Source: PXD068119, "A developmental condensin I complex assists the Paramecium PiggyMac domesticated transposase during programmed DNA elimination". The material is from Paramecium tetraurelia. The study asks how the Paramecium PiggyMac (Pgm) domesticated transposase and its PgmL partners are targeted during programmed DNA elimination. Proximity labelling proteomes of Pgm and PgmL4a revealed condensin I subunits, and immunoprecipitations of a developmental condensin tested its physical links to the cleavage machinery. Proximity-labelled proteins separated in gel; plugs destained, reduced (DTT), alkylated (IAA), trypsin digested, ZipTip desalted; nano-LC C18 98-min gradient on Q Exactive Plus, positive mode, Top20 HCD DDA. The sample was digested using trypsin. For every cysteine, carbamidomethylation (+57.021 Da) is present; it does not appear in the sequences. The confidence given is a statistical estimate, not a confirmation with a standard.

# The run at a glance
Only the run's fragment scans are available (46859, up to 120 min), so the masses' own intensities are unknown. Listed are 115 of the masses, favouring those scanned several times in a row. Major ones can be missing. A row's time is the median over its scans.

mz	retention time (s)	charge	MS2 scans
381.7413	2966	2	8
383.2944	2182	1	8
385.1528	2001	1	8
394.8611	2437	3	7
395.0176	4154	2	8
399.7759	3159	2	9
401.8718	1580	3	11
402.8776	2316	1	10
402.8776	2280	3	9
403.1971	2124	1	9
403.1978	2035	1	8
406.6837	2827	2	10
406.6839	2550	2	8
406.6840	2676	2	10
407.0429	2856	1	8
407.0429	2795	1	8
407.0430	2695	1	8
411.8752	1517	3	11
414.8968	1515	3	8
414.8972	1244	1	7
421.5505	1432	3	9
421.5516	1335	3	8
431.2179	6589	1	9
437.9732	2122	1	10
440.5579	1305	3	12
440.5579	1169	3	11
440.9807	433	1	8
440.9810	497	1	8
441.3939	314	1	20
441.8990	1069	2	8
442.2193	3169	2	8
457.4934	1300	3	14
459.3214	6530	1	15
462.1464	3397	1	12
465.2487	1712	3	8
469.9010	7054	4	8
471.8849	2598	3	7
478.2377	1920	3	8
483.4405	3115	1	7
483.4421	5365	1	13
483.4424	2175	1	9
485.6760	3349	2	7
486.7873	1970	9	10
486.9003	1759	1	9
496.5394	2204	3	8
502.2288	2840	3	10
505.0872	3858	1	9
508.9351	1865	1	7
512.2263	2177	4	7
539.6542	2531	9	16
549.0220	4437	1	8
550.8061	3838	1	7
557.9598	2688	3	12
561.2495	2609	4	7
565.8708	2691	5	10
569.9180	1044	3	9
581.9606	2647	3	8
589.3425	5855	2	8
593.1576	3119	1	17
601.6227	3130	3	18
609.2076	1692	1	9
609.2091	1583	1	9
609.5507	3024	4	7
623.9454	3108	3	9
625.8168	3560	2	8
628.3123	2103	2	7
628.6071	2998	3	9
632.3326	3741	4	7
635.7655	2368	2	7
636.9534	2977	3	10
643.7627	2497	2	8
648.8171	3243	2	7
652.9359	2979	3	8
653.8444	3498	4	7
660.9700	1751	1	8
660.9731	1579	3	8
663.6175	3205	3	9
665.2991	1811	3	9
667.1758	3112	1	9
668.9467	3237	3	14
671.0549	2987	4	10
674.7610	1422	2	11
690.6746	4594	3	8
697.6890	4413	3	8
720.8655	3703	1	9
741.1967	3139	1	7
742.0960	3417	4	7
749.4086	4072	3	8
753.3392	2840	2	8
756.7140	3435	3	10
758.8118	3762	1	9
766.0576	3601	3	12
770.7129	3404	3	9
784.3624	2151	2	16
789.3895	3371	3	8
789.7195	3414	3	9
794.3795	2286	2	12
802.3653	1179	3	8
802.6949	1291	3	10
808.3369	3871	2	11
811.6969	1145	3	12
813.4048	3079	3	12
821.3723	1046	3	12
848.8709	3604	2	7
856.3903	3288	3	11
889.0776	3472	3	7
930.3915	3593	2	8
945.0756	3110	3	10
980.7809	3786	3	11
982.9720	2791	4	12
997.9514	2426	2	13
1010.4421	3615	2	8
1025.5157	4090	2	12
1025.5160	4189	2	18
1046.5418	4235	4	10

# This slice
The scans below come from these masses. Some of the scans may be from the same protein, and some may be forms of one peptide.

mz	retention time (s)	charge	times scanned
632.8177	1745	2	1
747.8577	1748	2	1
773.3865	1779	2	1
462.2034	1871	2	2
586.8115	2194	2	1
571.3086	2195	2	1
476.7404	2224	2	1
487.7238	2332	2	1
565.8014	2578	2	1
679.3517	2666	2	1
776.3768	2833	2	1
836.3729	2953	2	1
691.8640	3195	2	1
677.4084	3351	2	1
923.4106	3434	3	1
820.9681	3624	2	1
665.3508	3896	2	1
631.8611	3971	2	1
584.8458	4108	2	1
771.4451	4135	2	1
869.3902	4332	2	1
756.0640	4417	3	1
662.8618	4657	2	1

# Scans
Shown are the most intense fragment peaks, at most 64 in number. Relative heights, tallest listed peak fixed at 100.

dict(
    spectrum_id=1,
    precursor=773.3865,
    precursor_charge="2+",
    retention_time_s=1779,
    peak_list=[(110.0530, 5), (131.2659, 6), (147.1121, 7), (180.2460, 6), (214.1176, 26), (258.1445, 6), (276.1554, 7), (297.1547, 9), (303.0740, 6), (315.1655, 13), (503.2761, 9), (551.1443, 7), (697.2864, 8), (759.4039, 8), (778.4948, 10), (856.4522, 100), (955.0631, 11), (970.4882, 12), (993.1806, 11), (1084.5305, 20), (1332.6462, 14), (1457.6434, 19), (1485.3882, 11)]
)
Peptide call: VNTFNNPQQNIEK, 99%
Source protein: Small ribosomal subunit protein mS35 mitochondrial conserved domain-containing protein (GSPATT00020943001, A0DW73)
Assignments: y1 = 147.1121, b2 = 214.1176, y2-H2O = 258.1445, y2 = 276.1554, b3-H2O = 297.1547, b3 = 315.1655, y4 = 503.2761, y6 = 759.4039, y7 = 856.4522, y8 = 970.4882, y9 = 1084.5305, y11 = 1332.6462

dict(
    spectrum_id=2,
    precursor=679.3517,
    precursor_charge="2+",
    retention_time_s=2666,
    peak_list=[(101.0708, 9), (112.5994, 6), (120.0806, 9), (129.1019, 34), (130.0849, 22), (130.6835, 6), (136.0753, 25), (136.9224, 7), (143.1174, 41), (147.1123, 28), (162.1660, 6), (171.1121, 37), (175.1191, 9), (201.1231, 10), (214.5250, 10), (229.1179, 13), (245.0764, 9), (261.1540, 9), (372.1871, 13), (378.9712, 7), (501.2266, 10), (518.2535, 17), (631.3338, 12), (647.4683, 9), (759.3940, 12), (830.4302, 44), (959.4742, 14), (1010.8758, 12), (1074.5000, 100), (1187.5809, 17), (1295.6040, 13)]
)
Peptide call: GLIDEAQLQENK, 99%
Source protein: C2H2-type domain-containing protein (GSPATT00022592001, A0E2A3)
Assignments: imm(Q) = 101.0708, y1-H2O = 129.1019, y1-NH3 = 130.0849, a2 = 143.1174, y1 = 147.1123, b2 = 171.1121, int(ID-CO) = 201.1231, int(ID) = 229.1179, int(DE) = 245.0764, y2 = 261.1540, y3-H2O = 372.1871, y4-NH3 = 501.2266, y4 = 518.2535, y5 = 631.3338, y6 = 759.3940, y7 = 830.4302, y8 = 959.4742, y9 = 1074.5000, y10 = 1187.5809

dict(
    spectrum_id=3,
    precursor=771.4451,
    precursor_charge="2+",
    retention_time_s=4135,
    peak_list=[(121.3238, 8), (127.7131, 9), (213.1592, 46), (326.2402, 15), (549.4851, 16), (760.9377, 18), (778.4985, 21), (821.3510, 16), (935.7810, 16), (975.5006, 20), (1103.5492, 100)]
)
Peptide call: VLLIGAGTLGCQLAR, 90%
Source protein: Autophagy-related protein 7 (GSPATT00019297001, A0DRB3)
Assignments: b2 = 213.1592, b3 = 326.2402, y9 = 975.5006, y11 = 1103.5492

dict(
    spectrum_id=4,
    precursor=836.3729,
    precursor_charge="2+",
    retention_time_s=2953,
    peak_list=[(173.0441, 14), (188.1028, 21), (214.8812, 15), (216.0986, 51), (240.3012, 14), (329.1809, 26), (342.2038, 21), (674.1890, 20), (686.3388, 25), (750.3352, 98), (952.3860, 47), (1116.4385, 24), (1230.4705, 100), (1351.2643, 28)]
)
Peptide call: NTLLDYSDPEEM(ox)TK, 90%
Source protein: Uncharacterized protein (GSPATT00003183001, A0DYU8)
Assignments: a2 = 188.1028, b2 = 216.0986, b3 = 329.1809, int(LLD) = 342.2038, y6 = 750.3352, y8 = 952.3860, y10 = 1230.4705

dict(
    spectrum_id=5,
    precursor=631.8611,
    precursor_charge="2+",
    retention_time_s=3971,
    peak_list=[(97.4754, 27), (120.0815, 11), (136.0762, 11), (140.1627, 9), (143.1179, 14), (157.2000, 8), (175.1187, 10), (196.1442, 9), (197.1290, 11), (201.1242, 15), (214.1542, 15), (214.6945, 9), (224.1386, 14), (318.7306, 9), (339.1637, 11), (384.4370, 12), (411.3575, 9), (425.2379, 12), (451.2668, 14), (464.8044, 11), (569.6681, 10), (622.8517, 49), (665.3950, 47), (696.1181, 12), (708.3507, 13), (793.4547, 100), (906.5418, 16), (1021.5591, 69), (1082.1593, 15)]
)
Peptide call: QLDIQTLYLR, 99%
Source protein: C2H2-type domain-containing protein (GSPATT00022592001, A0E2A3)
Assignments: imm(Y) = 136.0762, y1 = 175.1187, a2 = 214.1542, b2-H2O = 224.1386, b3-H2O = 339.1637, y3 = 451.2668, parent-H2O^2 = 622.8517, y5 = 665.3950, y6 = 793.4547, y7 = 906.5418, y8 = 1021.5591

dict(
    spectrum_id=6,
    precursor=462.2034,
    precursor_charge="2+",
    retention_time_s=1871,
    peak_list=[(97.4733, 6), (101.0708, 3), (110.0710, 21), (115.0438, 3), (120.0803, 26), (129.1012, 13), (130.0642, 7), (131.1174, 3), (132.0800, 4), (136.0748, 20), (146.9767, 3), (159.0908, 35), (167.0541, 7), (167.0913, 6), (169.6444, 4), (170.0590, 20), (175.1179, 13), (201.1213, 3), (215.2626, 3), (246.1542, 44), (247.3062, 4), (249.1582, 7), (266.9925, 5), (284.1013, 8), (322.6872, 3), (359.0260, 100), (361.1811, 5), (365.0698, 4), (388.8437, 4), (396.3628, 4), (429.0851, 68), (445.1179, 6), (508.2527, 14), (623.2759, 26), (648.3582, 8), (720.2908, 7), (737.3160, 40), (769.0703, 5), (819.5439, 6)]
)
Peptide call: WNDFDAR, 99%
Source protein: Chromosome undetermined scaffold_32, whole genome shotgun sequence (KdB1, Q3SD84)
Assignments: imm(F) = 120.0803, imm(W) = 159.0908, y1 = 175.1179, y2 = 246.1542, b2-NH3 = 284.1013, y3 = 361.1811, y4 = 508.2527, y5 = 623.2759, y6-NH3 = 720.2908, y6 = 737.3160

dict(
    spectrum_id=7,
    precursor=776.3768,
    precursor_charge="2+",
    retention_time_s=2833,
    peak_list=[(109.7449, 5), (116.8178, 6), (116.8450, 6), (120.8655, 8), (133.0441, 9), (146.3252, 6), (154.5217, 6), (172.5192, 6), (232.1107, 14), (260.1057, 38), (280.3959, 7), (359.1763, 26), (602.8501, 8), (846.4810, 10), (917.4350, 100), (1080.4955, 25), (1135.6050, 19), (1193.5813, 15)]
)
Peptide call: CVVLYPSDGVSAER, 90%
Source protein: transketolase (GSPATT00029554001, A0BK57)
Assignments: a1 = 133.0441, a2 = 232.1107, b2 = 260.1057, b3 = 359.1763, y9 = 917.4350, y10 = 1080.4955, y11 = 1193.5813

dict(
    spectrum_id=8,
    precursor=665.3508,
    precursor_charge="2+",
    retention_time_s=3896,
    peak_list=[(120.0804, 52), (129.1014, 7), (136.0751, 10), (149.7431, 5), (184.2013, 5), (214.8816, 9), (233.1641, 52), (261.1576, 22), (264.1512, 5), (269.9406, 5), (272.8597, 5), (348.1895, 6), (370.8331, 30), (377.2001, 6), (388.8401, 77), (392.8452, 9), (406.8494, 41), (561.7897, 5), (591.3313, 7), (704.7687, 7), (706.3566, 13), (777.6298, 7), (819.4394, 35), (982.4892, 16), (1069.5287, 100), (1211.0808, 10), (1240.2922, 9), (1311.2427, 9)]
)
Peptide call: IFSYIDTLTEK, 99%
Source protein: Uncharacterized protein (GSPATT00003183001, A0DYU8)
Assignments: imm(F) = 120.0804, y1-H2O = 129.1014, imm(Y) = 136.0751, a2 = 233.1641, b2 = 261.1576, b3 = 348.1895, y3 = 377.2001, y5 = 591.3313, y6 = 706.3566, y7 = 819.4394, y9 = 1069.5287

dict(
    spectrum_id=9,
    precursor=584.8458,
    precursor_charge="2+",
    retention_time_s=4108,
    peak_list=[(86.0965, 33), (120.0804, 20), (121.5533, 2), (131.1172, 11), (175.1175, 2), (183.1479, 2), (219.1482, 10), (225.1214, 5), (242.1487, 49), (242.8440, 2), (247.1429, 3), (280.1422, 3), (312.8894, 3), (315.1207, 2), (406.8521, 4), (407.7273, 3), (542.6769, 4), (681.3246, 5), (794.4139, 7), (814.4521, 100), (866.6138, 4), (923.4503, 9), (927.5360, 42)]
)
Peptide call: IQLPINFAPR, 90%
Source protein: C2H2-type domain-containing protein (GSPATT00022592001, A0E2A3)
Assignments: imm(L/I) = 86.0965, imm(F) = 120.0804, y1 = 175.1175, b2-NH3 = 225.1214, b2 = 242.1487, y7^2 = 407.7273, y7 = 814.4521, y8 = 927.5360

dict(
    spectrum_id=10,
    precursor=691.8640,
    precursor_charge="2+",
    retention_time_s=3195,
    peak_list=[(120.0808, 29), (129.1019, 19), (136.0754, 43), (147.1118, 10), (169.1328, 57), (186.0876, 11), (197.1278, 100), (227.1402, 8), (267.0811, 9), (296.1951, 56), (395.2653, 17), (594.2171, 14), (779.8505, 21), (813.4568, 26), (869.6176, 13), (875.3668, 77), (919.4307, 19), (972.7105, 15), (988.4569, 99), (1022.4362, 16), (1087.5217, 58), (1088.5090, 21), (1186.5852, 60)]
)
Peptide call: VPVVISYDEAYK, 90%
Source protein: Uncharacterized protein (GSPATT00026494001, A0EFT0)
Assignments: y1-H2O = 129.1019, imm(Y) = 136.0754, y1 = 147.1118, a2 = 169.1328, b2 = 197.1278, b3 = 296.1951, b4 = 395.2653, y7 = 875.3668, y8 = 988.4569, y9 = 1087.5217, y10 = 1186.5852

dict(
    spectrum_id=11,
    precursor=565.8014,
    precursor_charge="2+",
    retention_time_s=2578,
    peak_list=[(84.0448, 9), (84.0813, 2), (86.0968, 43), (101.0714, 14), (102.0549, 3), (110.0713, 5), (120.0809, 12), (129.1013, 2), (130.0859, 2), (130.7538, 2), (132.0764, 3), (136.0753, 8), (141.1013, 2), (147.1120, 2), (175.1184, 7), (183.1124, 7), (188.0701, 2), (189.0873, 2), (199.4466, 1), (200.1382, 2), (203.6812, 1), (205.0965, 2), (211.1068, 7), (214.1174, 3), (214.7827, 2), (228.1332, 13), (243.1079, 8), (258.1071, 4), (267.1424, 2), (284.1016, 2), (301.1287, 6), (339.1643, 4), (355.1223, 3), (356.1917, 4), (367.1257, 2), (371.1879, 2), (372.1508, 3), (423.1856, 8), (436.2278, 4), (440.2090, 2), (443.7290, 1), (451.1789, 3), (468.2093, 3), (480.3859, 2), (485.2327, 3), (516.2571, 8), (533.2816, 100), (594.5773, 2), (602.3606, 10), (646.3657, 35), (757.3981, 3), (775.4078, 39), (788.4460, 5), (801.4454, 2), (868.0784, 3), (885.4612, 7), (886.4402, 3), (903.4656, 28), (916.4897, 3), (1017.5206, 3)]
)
Peptide call: LNQEIPNFR, 99%
Source protein: Uncharacterized protein (GSPATT00003183001, A0DYU8)
Assignments: imm(E-H2O) = 84.0448, imm(L/I) = 86.0968, imm(Q) = 101.0714, imm(E) = 102.0549, imm(F) = 120.0809, y1 = 175.1184, a2 = 200.1382, b2-NH3 = 211.1068, b2 = 228.1332, int(NQ) = 243.1079, int(QE) = 258.1071, y4^2 = 267.1424, b3-NH3 = 339.1643, b3 = 356.1917, int(NQE) = 372.1508, y3 = 436.2278, b4-NH3 = 468.2093, b4 = 485.2327, y4-NH3 = 516.2571, y4 = 533.2816, y5 = 646.3657, y6-H2O = 757.3981, y6 = 775.4078, y7-H2O = 885.4612, y7-NH3 = 886.4402, y7 = 903.4656

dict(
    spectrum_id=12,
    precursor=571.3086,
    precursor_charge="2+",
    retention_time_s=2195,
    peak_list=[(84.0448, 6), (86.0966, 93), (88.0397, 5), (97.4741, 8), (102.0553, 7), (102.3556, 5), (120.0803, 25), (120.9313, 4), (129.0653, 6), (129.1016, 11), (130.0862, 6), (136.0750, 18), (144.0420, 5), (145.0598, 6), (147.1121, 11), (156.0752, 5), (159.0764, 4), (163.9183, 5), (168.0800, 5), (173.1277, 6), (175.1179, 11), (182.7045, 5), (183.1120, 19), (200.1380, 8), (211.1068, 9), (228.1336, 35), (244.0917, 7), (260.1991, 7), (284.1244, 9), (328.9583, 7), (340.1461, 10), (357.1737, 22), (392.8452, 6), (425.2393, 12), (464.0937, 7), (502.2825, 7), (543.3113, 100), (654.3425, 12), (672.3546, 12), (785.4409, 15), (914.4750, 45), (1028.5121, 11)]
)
Peptide call: LNEIEPGEIK, 99%
Source protein: Uncharacterized protein (GSPATT00003183001, A0DYU8)
Assignments: imm(E-H2O) = 84.0448, imm(L/I) = 86.0966, imm(E) = 102.0553, y1-H2O = 129.1016, y1-NH3 = 130.0862, y1 = 147.1121, a2 = 200.1380, b2-NH3 = 211.1068, b2 = 228.1336, int(NE) = 244.0917, y2 = 260.1991, int(EPG) = 284.1244, b3-NH3 = 340.1461, b3 = 357.1737, y5 = 543.3113, y6-H2O = 654.3425, y6 = 672.3546, y7 = 785.4409, y8 = 914.4750, y9 = 1028.5121

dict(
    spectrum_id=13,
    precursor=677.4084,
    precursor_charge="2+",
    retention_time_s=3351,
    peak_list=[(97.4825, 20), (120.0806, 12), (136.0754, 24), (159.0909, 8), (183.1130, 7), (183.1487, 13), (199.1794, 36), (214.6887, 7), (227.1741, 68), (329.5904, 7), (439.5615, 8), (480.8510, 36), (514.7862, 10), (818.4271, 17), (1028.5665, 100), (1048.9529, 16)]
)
Peptide call: LLVPLSTQIQNK, 90%
Source protein: Signal recognition particle subunit SRP68 (GSPATT00023673001, A0E5C9)
Assignments: a2 = 199.1794, b2 = 227.1741, y9^2 = 514.7862, y7 = 818.4271, y9 = 1028.5665

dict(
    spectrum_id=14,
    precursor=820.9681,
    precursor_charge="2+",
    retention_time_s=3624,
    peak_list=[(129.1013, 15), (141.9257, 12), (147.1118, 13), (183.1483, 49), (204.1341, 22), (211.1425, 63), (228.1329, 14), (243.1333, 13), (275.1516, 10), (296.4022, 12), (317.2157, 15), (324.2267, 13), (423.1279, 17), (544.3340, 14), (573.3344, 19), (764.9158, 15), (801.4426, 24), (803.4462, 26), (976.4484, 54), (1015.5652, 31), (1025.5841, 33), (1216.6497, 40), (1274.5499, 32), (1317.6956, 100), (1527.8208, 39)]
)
Peptide call: IPLTSNTIIDQQLGK, 99%
Source protein: 60S ribosomal protein L7 (GSPATT00024334001, A0E8I8)
Assignments: y1-H2O = 129.1013, y1 = 147.1118, a2 = 183.1483, y2 = 204.1341, b2 = 211.1425, y3 = 317.2157, b3 = 324.2267, y5 = 573.3344, y7 = 801.4426, y9 = 1015.5652, y11 = 1216.6497, y12 = 1317.6956, y14 = 1527.8208

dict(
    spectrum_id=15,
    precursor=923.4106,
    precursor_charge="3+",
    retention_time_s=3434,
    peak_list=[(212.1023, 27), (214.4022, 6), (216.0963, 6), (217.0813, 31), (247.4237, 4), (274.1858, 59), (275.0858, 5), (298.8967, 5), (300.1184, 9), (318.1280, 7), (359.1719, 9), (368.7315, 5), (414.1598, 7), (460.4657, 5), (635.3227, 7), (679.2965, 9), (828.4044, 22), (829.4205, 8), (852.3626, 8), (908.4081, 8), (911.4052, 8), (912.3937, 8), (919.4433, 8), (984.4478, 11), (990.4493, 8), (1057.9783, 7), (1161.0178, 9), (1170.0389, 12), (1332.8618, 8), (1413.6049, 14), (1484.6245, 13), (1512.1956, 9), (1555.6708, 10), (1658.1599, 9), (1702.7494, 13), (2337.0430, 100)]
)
Peptide call: SETNPNFYLFAADEGQHQNESDVR, 90%
Source protein: Chromosome undetermined scaffold_32, whole genome shotgun sequence (KdB1, Q3SD84)
Assignments: int(NP) = 212.1023, int(TN) = 216.0963, b2 = 217.0813, y2 = 274.1858, b3-H2O = 300.1184, b3 = 318.1280, int(PNF) = 359.1719, b4-H2O = 414.1598, y16^2 = 908.4081, y8 = 984.4478, y12 = 1413.6049, y13 = 1484.6245, y14 = 1555.6708, y15 = 1702.7494, y20 = 2337.0430

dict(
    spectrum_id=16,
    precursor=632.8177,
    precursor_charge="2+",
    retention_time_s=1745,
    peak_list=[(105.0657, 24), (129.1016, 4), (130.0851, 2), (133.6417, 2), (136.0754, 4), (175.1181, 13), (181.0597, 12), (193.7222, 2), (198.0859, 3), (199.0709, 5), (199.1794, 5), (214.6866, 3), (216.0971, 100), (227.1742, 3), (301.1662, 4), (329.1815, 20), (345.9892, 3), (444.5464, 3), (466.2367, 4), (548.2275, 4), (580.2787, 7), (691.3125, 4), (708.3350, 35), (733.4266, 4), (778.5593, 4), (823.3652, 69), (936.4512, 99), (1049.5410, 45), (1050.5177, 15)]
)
Peptide call: SQILDQNYQR, 99%
Source protein: Uncharacterized protein (GSPATT00003183001, A0DYU8)
Assignments: imm(Y) = 136.0754, y1 = 175.1181, b2-H2O = 198.0859, b2-NH3 = 199.0709, int(IL-CO) = 199.1794, b2 = 216.0971, int(IL) = 227.1742, b3 = 329.1815, y3 = 466.2367, y4 = 580.2787, y5-NH3 = 691.3125, y5 = 708.3350, y6 = 823.3652, y7 = 936.4512, y8 = 1049.5410

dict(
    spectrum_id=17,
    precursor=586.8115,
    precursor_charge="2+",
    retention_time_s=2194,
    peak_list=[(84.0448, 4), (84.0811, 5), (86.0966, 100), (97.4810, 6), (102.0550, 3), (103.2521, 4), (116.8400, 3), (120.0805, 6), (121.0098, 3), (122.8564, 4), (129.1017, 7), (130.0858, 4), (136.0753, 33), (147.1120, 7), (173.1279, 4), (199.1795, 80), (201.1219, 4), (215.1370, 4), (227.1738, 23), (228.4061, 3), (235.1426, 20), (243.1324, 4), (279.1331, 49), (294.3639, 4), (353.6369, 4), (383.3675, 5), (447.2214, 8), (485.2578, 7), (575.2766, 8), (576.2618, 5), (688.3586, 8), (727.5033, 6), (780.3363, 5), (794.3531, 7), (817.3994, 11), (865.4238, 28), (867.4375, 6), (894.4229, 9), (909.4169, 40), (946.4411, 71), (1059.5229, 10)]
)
Peptide call: LLEELQNGEK, 99%
Source protein: UBC core domain-containing protein (GSPATT00027694001, A0BDP7)
Assignments: imm(E-H2O) = 84.0448, imm(K-NH3) = 84.0811, imm(L/I) = 86.0966, imm(E) = 102.0550, y1-H2O = 129.1017, y1-NH3 = 130.0858, y1 = 147.1120, a2 = 199.1795, int(LE-CO) = 215.1370, b2 = 227.1738, int(LE) = 243.1324, y5-H2O^2 = 279.1331, y4 = 447.2214, b4 = 485.2578, y5 = 575.2766, y6 = 688.3586, y7 = 817.3994, y8 = 946.4411, y9 = 1059.5229

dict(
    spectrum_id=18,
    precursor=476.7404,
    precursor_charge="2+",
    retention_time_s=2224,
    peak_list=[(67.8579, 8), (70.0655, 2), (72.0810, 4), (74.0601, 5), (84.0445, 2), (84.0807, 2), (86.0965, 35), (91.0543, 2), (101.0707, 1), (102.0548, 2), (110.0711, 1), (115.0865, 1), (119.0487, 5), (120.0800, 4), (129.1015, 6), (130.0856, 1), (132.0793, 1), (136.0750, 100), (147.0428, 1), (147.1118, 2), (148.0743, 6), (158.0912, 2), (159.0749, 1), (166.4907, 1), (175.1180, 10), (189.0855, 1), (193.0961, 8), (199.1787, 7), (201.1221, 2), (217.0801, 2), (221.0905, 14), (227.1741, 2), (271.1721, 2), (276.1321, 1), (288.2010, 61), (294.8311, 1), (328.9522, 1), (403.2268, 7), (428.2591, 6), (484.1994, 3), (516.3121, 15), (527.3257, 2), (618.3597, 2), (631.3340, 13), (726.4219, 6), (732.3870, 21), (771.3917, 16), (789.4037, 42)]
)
Peptide call: YGTDLDIR, 99%
Source protein: Chromosome undetermined scaffold_32, whole genome shotgun sequence (KdB1, Q3SD84)
Assignments: imm(T) = 74.0601, imm(L/I) = 86.0965, imm(Y) = 136.0750, y1-NH3 = 158.0912, int(GT) = 159.0749, y1 = 175.1180, int(TD-CO) = 189.0855, a2 = 193.0961, int(TD) = 217.0801, b2 = 221.0905, y2-NH3 = 271.1721, y2 = 288.2010, y3 = 403.2268, y4 = 516.3121, y5 = 631.3340, y6 = 732.3870, y7-H2O = 771.3917, y7 = 789.4037

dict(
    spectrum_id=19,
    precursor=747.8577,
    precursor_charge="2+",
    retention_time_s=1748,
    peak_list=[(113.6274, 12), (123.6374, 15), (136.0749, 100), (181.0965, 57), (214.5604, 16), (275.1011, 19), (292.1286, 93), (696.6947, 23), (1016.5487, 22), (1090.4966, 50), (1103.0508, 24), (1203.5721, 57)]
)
Peptide call: YQINNEQEESIK, 60%
Source protein: Uncharacterized protein (GSPATT00003183001, A0DYU8), if the peptide is right
Assignments: imm(Y) = 136.0749, b2-NH3 = 275.1011, b2 = 292.1286, y9 = 1090.4966, y10 = 1203.5721

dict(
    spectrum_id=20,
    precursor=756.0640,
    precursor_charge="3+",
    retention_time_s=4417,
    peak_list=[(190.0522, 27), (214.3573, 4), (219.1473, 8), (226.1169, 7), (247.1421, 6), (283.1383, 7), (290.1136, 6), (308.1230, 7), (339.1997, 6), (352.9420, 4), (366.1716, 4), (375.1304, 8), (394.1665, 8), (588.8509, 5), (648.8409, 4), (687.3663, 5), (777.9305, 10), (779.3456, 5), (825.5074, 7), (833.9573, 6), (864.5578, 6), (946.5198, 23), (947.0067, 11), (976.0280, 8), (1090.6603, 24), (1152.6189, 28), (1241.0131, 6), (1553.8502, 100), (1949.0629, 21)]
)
Peptide call: (ac)-M(ox)QGPQIPAVVSIRPFPNSNR, 90%
Source protein: Chromosome undetermined scaffold_32, whole genome shotgun sequence (KdB1, Q3SD84)
Assignments: b1 = 190.0522, int(PQ) = 226.1169, int(QGP) = 283.1383, a2 = 290.1136, int(PQI) = 339.1997, b3 = 375.1304, y15^2 = 833.9573, y17^2 = 946.5198, y14 = 1553.8502, y18 = 1949.0629

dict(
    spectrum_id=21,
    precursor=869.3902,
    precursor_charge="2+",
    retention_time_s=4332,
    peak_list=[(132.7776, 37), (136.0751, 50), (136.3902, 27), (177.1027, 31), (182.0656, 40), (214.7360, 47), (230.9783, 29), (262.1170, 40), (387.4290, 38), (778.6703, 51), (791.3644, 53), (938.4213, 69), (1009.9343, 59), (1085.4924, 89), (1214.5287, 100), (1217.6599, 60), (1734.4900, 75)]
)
Peptide call: GFGYVEFFDNESAQK, 90%
Source protein: RRM domain-containing protein (GSPATT00034202001, A0C1Q8)
Assignments: imm(Y) = 136.0751, a2 = 177.1027, b3 = 262.1170, y7 = 791.3644, y8 = 938.4213, y9 = 1085.4924, y10 = 1214.5287

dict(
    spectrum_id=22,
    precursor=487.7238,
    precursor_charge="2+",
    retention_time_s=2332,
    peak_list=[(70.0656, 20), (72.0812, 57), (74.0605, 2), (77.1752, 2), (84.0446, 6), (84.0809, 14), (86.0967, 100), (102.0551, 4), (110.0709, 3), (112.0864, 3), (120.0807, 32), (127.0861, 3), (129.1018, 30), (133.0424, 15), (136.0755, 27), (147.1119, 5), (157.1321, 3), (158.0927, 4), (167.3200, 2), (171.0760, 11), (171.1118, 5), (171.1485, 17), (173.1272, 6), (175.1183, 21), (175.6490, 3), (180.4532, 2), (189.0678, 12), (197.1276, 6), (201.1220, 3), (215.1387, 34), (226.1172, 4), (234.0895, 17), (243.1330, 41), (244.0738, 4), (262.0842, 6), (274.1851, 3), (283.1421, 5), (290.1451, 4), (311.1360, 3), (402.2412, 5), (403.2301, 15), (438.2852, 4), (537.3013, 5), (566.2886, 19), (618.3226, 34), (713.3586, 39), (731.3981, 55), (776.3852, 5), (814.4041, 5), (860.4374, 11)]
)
Peptide call: CTFYLDR, 99%
Source protein: Chromosome undetermined scaffold_32, whole genome shotgun sequence (KdB1, Q3SD84)
Assignments: imm(T) = 74.0605, imm(L/I) = 86.0967, imm(R-NH3) = 112.0864, imm(F) = 120.0807, a1 = 133.0424, imm(Y) = 136.0755, y1-NH3 = 158.0927, y1 = 175.1183, a2 = 234.0895, b2-H2O = 244.0738, b2 = 262.0842, int(FY-CO) = 283.1421, y2 = 290.1451, int(FY) = 311.1360, y3 = 403.2301, y4 = 566.2886, y5 = 713.3586, y6 = 814.4041

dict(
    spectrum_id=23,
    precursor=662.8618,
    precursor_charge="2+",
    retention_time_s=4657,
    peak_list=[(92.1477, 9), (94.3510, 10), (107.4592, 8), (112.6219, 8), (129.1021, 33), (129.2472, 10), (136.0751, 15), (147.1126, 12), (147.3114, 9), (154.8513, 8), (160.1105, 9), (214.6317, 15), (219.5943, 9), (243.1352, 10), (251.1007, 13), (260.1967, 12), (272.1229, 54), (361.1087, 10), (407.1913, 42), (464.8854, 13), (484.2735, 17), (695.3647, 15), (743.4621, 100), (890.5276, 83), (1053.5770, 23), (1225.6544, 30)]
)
Peptide call: VGDYFGELALIK, 99%
Source protein: cAMP-dependent protein kinase regulatory subunit (Q94725)
Assignments: a2 = 129.1021, imm(Y) = 136.0751, y1 = 147.1126, int(EL) = 243.1352, y2 = 260.1967, b3 = 272.1229, y7 = 743.4621, y8 = 890.5276, y9 = 1053.5770, y11 = 1225.6544

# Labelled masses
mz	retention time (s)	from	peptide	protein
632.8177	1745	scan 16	SQILDQNYQR	Uncharacterized protein (A0DYU8)
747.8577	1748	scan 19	YQINNEQEESIK (uncertain)	Uncharacterized protein (A0DYU8), if the peptide is right
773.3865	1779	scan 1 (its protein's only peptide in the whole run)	VNTFNNPQQNIEK	Small ribosomal subunit protein mS35 mitochondrial conserved domain-containing protein (A0DW73) (rests on one peptide)
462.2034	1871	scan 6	WNDFDAR	KdB1
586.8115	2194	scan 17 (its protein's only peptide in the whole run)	LLEELQNGEK	UBC core domain-containing protein (A0BDP7) (rests on one peptide)
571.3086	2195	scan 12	LNEIEPGEIK	Uncharacterized protein (A0DYU8)
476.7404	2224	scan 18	YGTDLDIR	KdB1
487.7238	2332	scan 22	CTFYLDR	KdB1
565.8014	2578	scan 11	LNQEIPNFR	Uncharacterized protein (A0DYU8)
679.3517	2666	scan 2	GLIDEAQLQENK	C2H2-type domain-containing protein (A0E2A3)
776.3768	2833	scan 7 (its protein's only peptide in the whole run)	CVVLYPSDGVSAER	transketolase (A0BK57) (rests on one peptide)
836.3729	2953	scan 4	NTLLDYSDPEEM(ox)TK	Uncharacterized protein (A0DYU8)
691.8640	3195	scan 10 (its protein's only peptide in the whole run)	VPVVISYDEAYK	Uncharacterized protein (A0EFT0) (rests on one peptide)
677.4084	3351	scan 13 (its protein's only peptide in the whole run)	LLVPLSTQIQNK	Signal recognition particle subunit SRP68 (A0E5C9) (rests on one peptide)
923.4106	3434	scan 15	SETNPNFYLFAADEGQHQNESDVR	KdB1
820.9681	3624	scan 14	IPLTSNTIIDQQLGK	60S ribosomal protein L7 (A0E8I8)
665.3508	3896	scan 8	IFSYIDTLTEK	Uncharacterized protein (A0DYU8)
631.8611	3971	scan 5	QLDIQTLYLR	C2H2-type domain-containing protein (A0E2A3)
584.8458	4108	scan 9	IQLPINFAPR	C2H2-type domain-containing protein (A0E2A3)
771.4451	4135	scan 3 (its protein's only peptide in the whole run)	VLLIGAGTLGCQLAR	Autophagy-related protein 7 (A0DRB3) (rests on one peptide)
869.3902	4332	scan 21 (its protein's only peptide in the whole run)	GFGYVEFFDNESAQK	RRM domain-containing protein (A0C1Q8) (rests on one peptide)
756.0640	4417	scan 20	(ac)-M(ox)QGPQIPAVVSIRPFPNSNR	KdB1
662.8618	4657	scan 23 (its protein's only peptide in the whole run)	VGDYFGELALIK	cAMP-dependent protein kinase regulatory subunit (Q94725) (rests on one peptide)

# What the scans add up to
- Scans 2, 5 and 9: 3 peptides of C2H2-type domain-containing protein (GSPATT00022592001, A0E2A3). These scans cover residues 339-348 and 498-519 of its 554 residues.
- Scans 4, 8, 11, 12 and 16: 5 peptides of Uncharacterized protein (GSPATT00003183001, A0DYU8). These scans cover residues 188-197, 392-402, 491-504, 671-679 and 993-1002 of its 1346 residues. Scan 19 may belong here too.
- Scans 6, 15, 18, 20 and 22: 5 peptides of Chromosome undetermined scaffold_32, whole genome shotgun sequence (KdB1, Q3SD84). These scans cover residues 1-20, 82-89, 114-137, 206-212 and 241-247 of its 313 residues.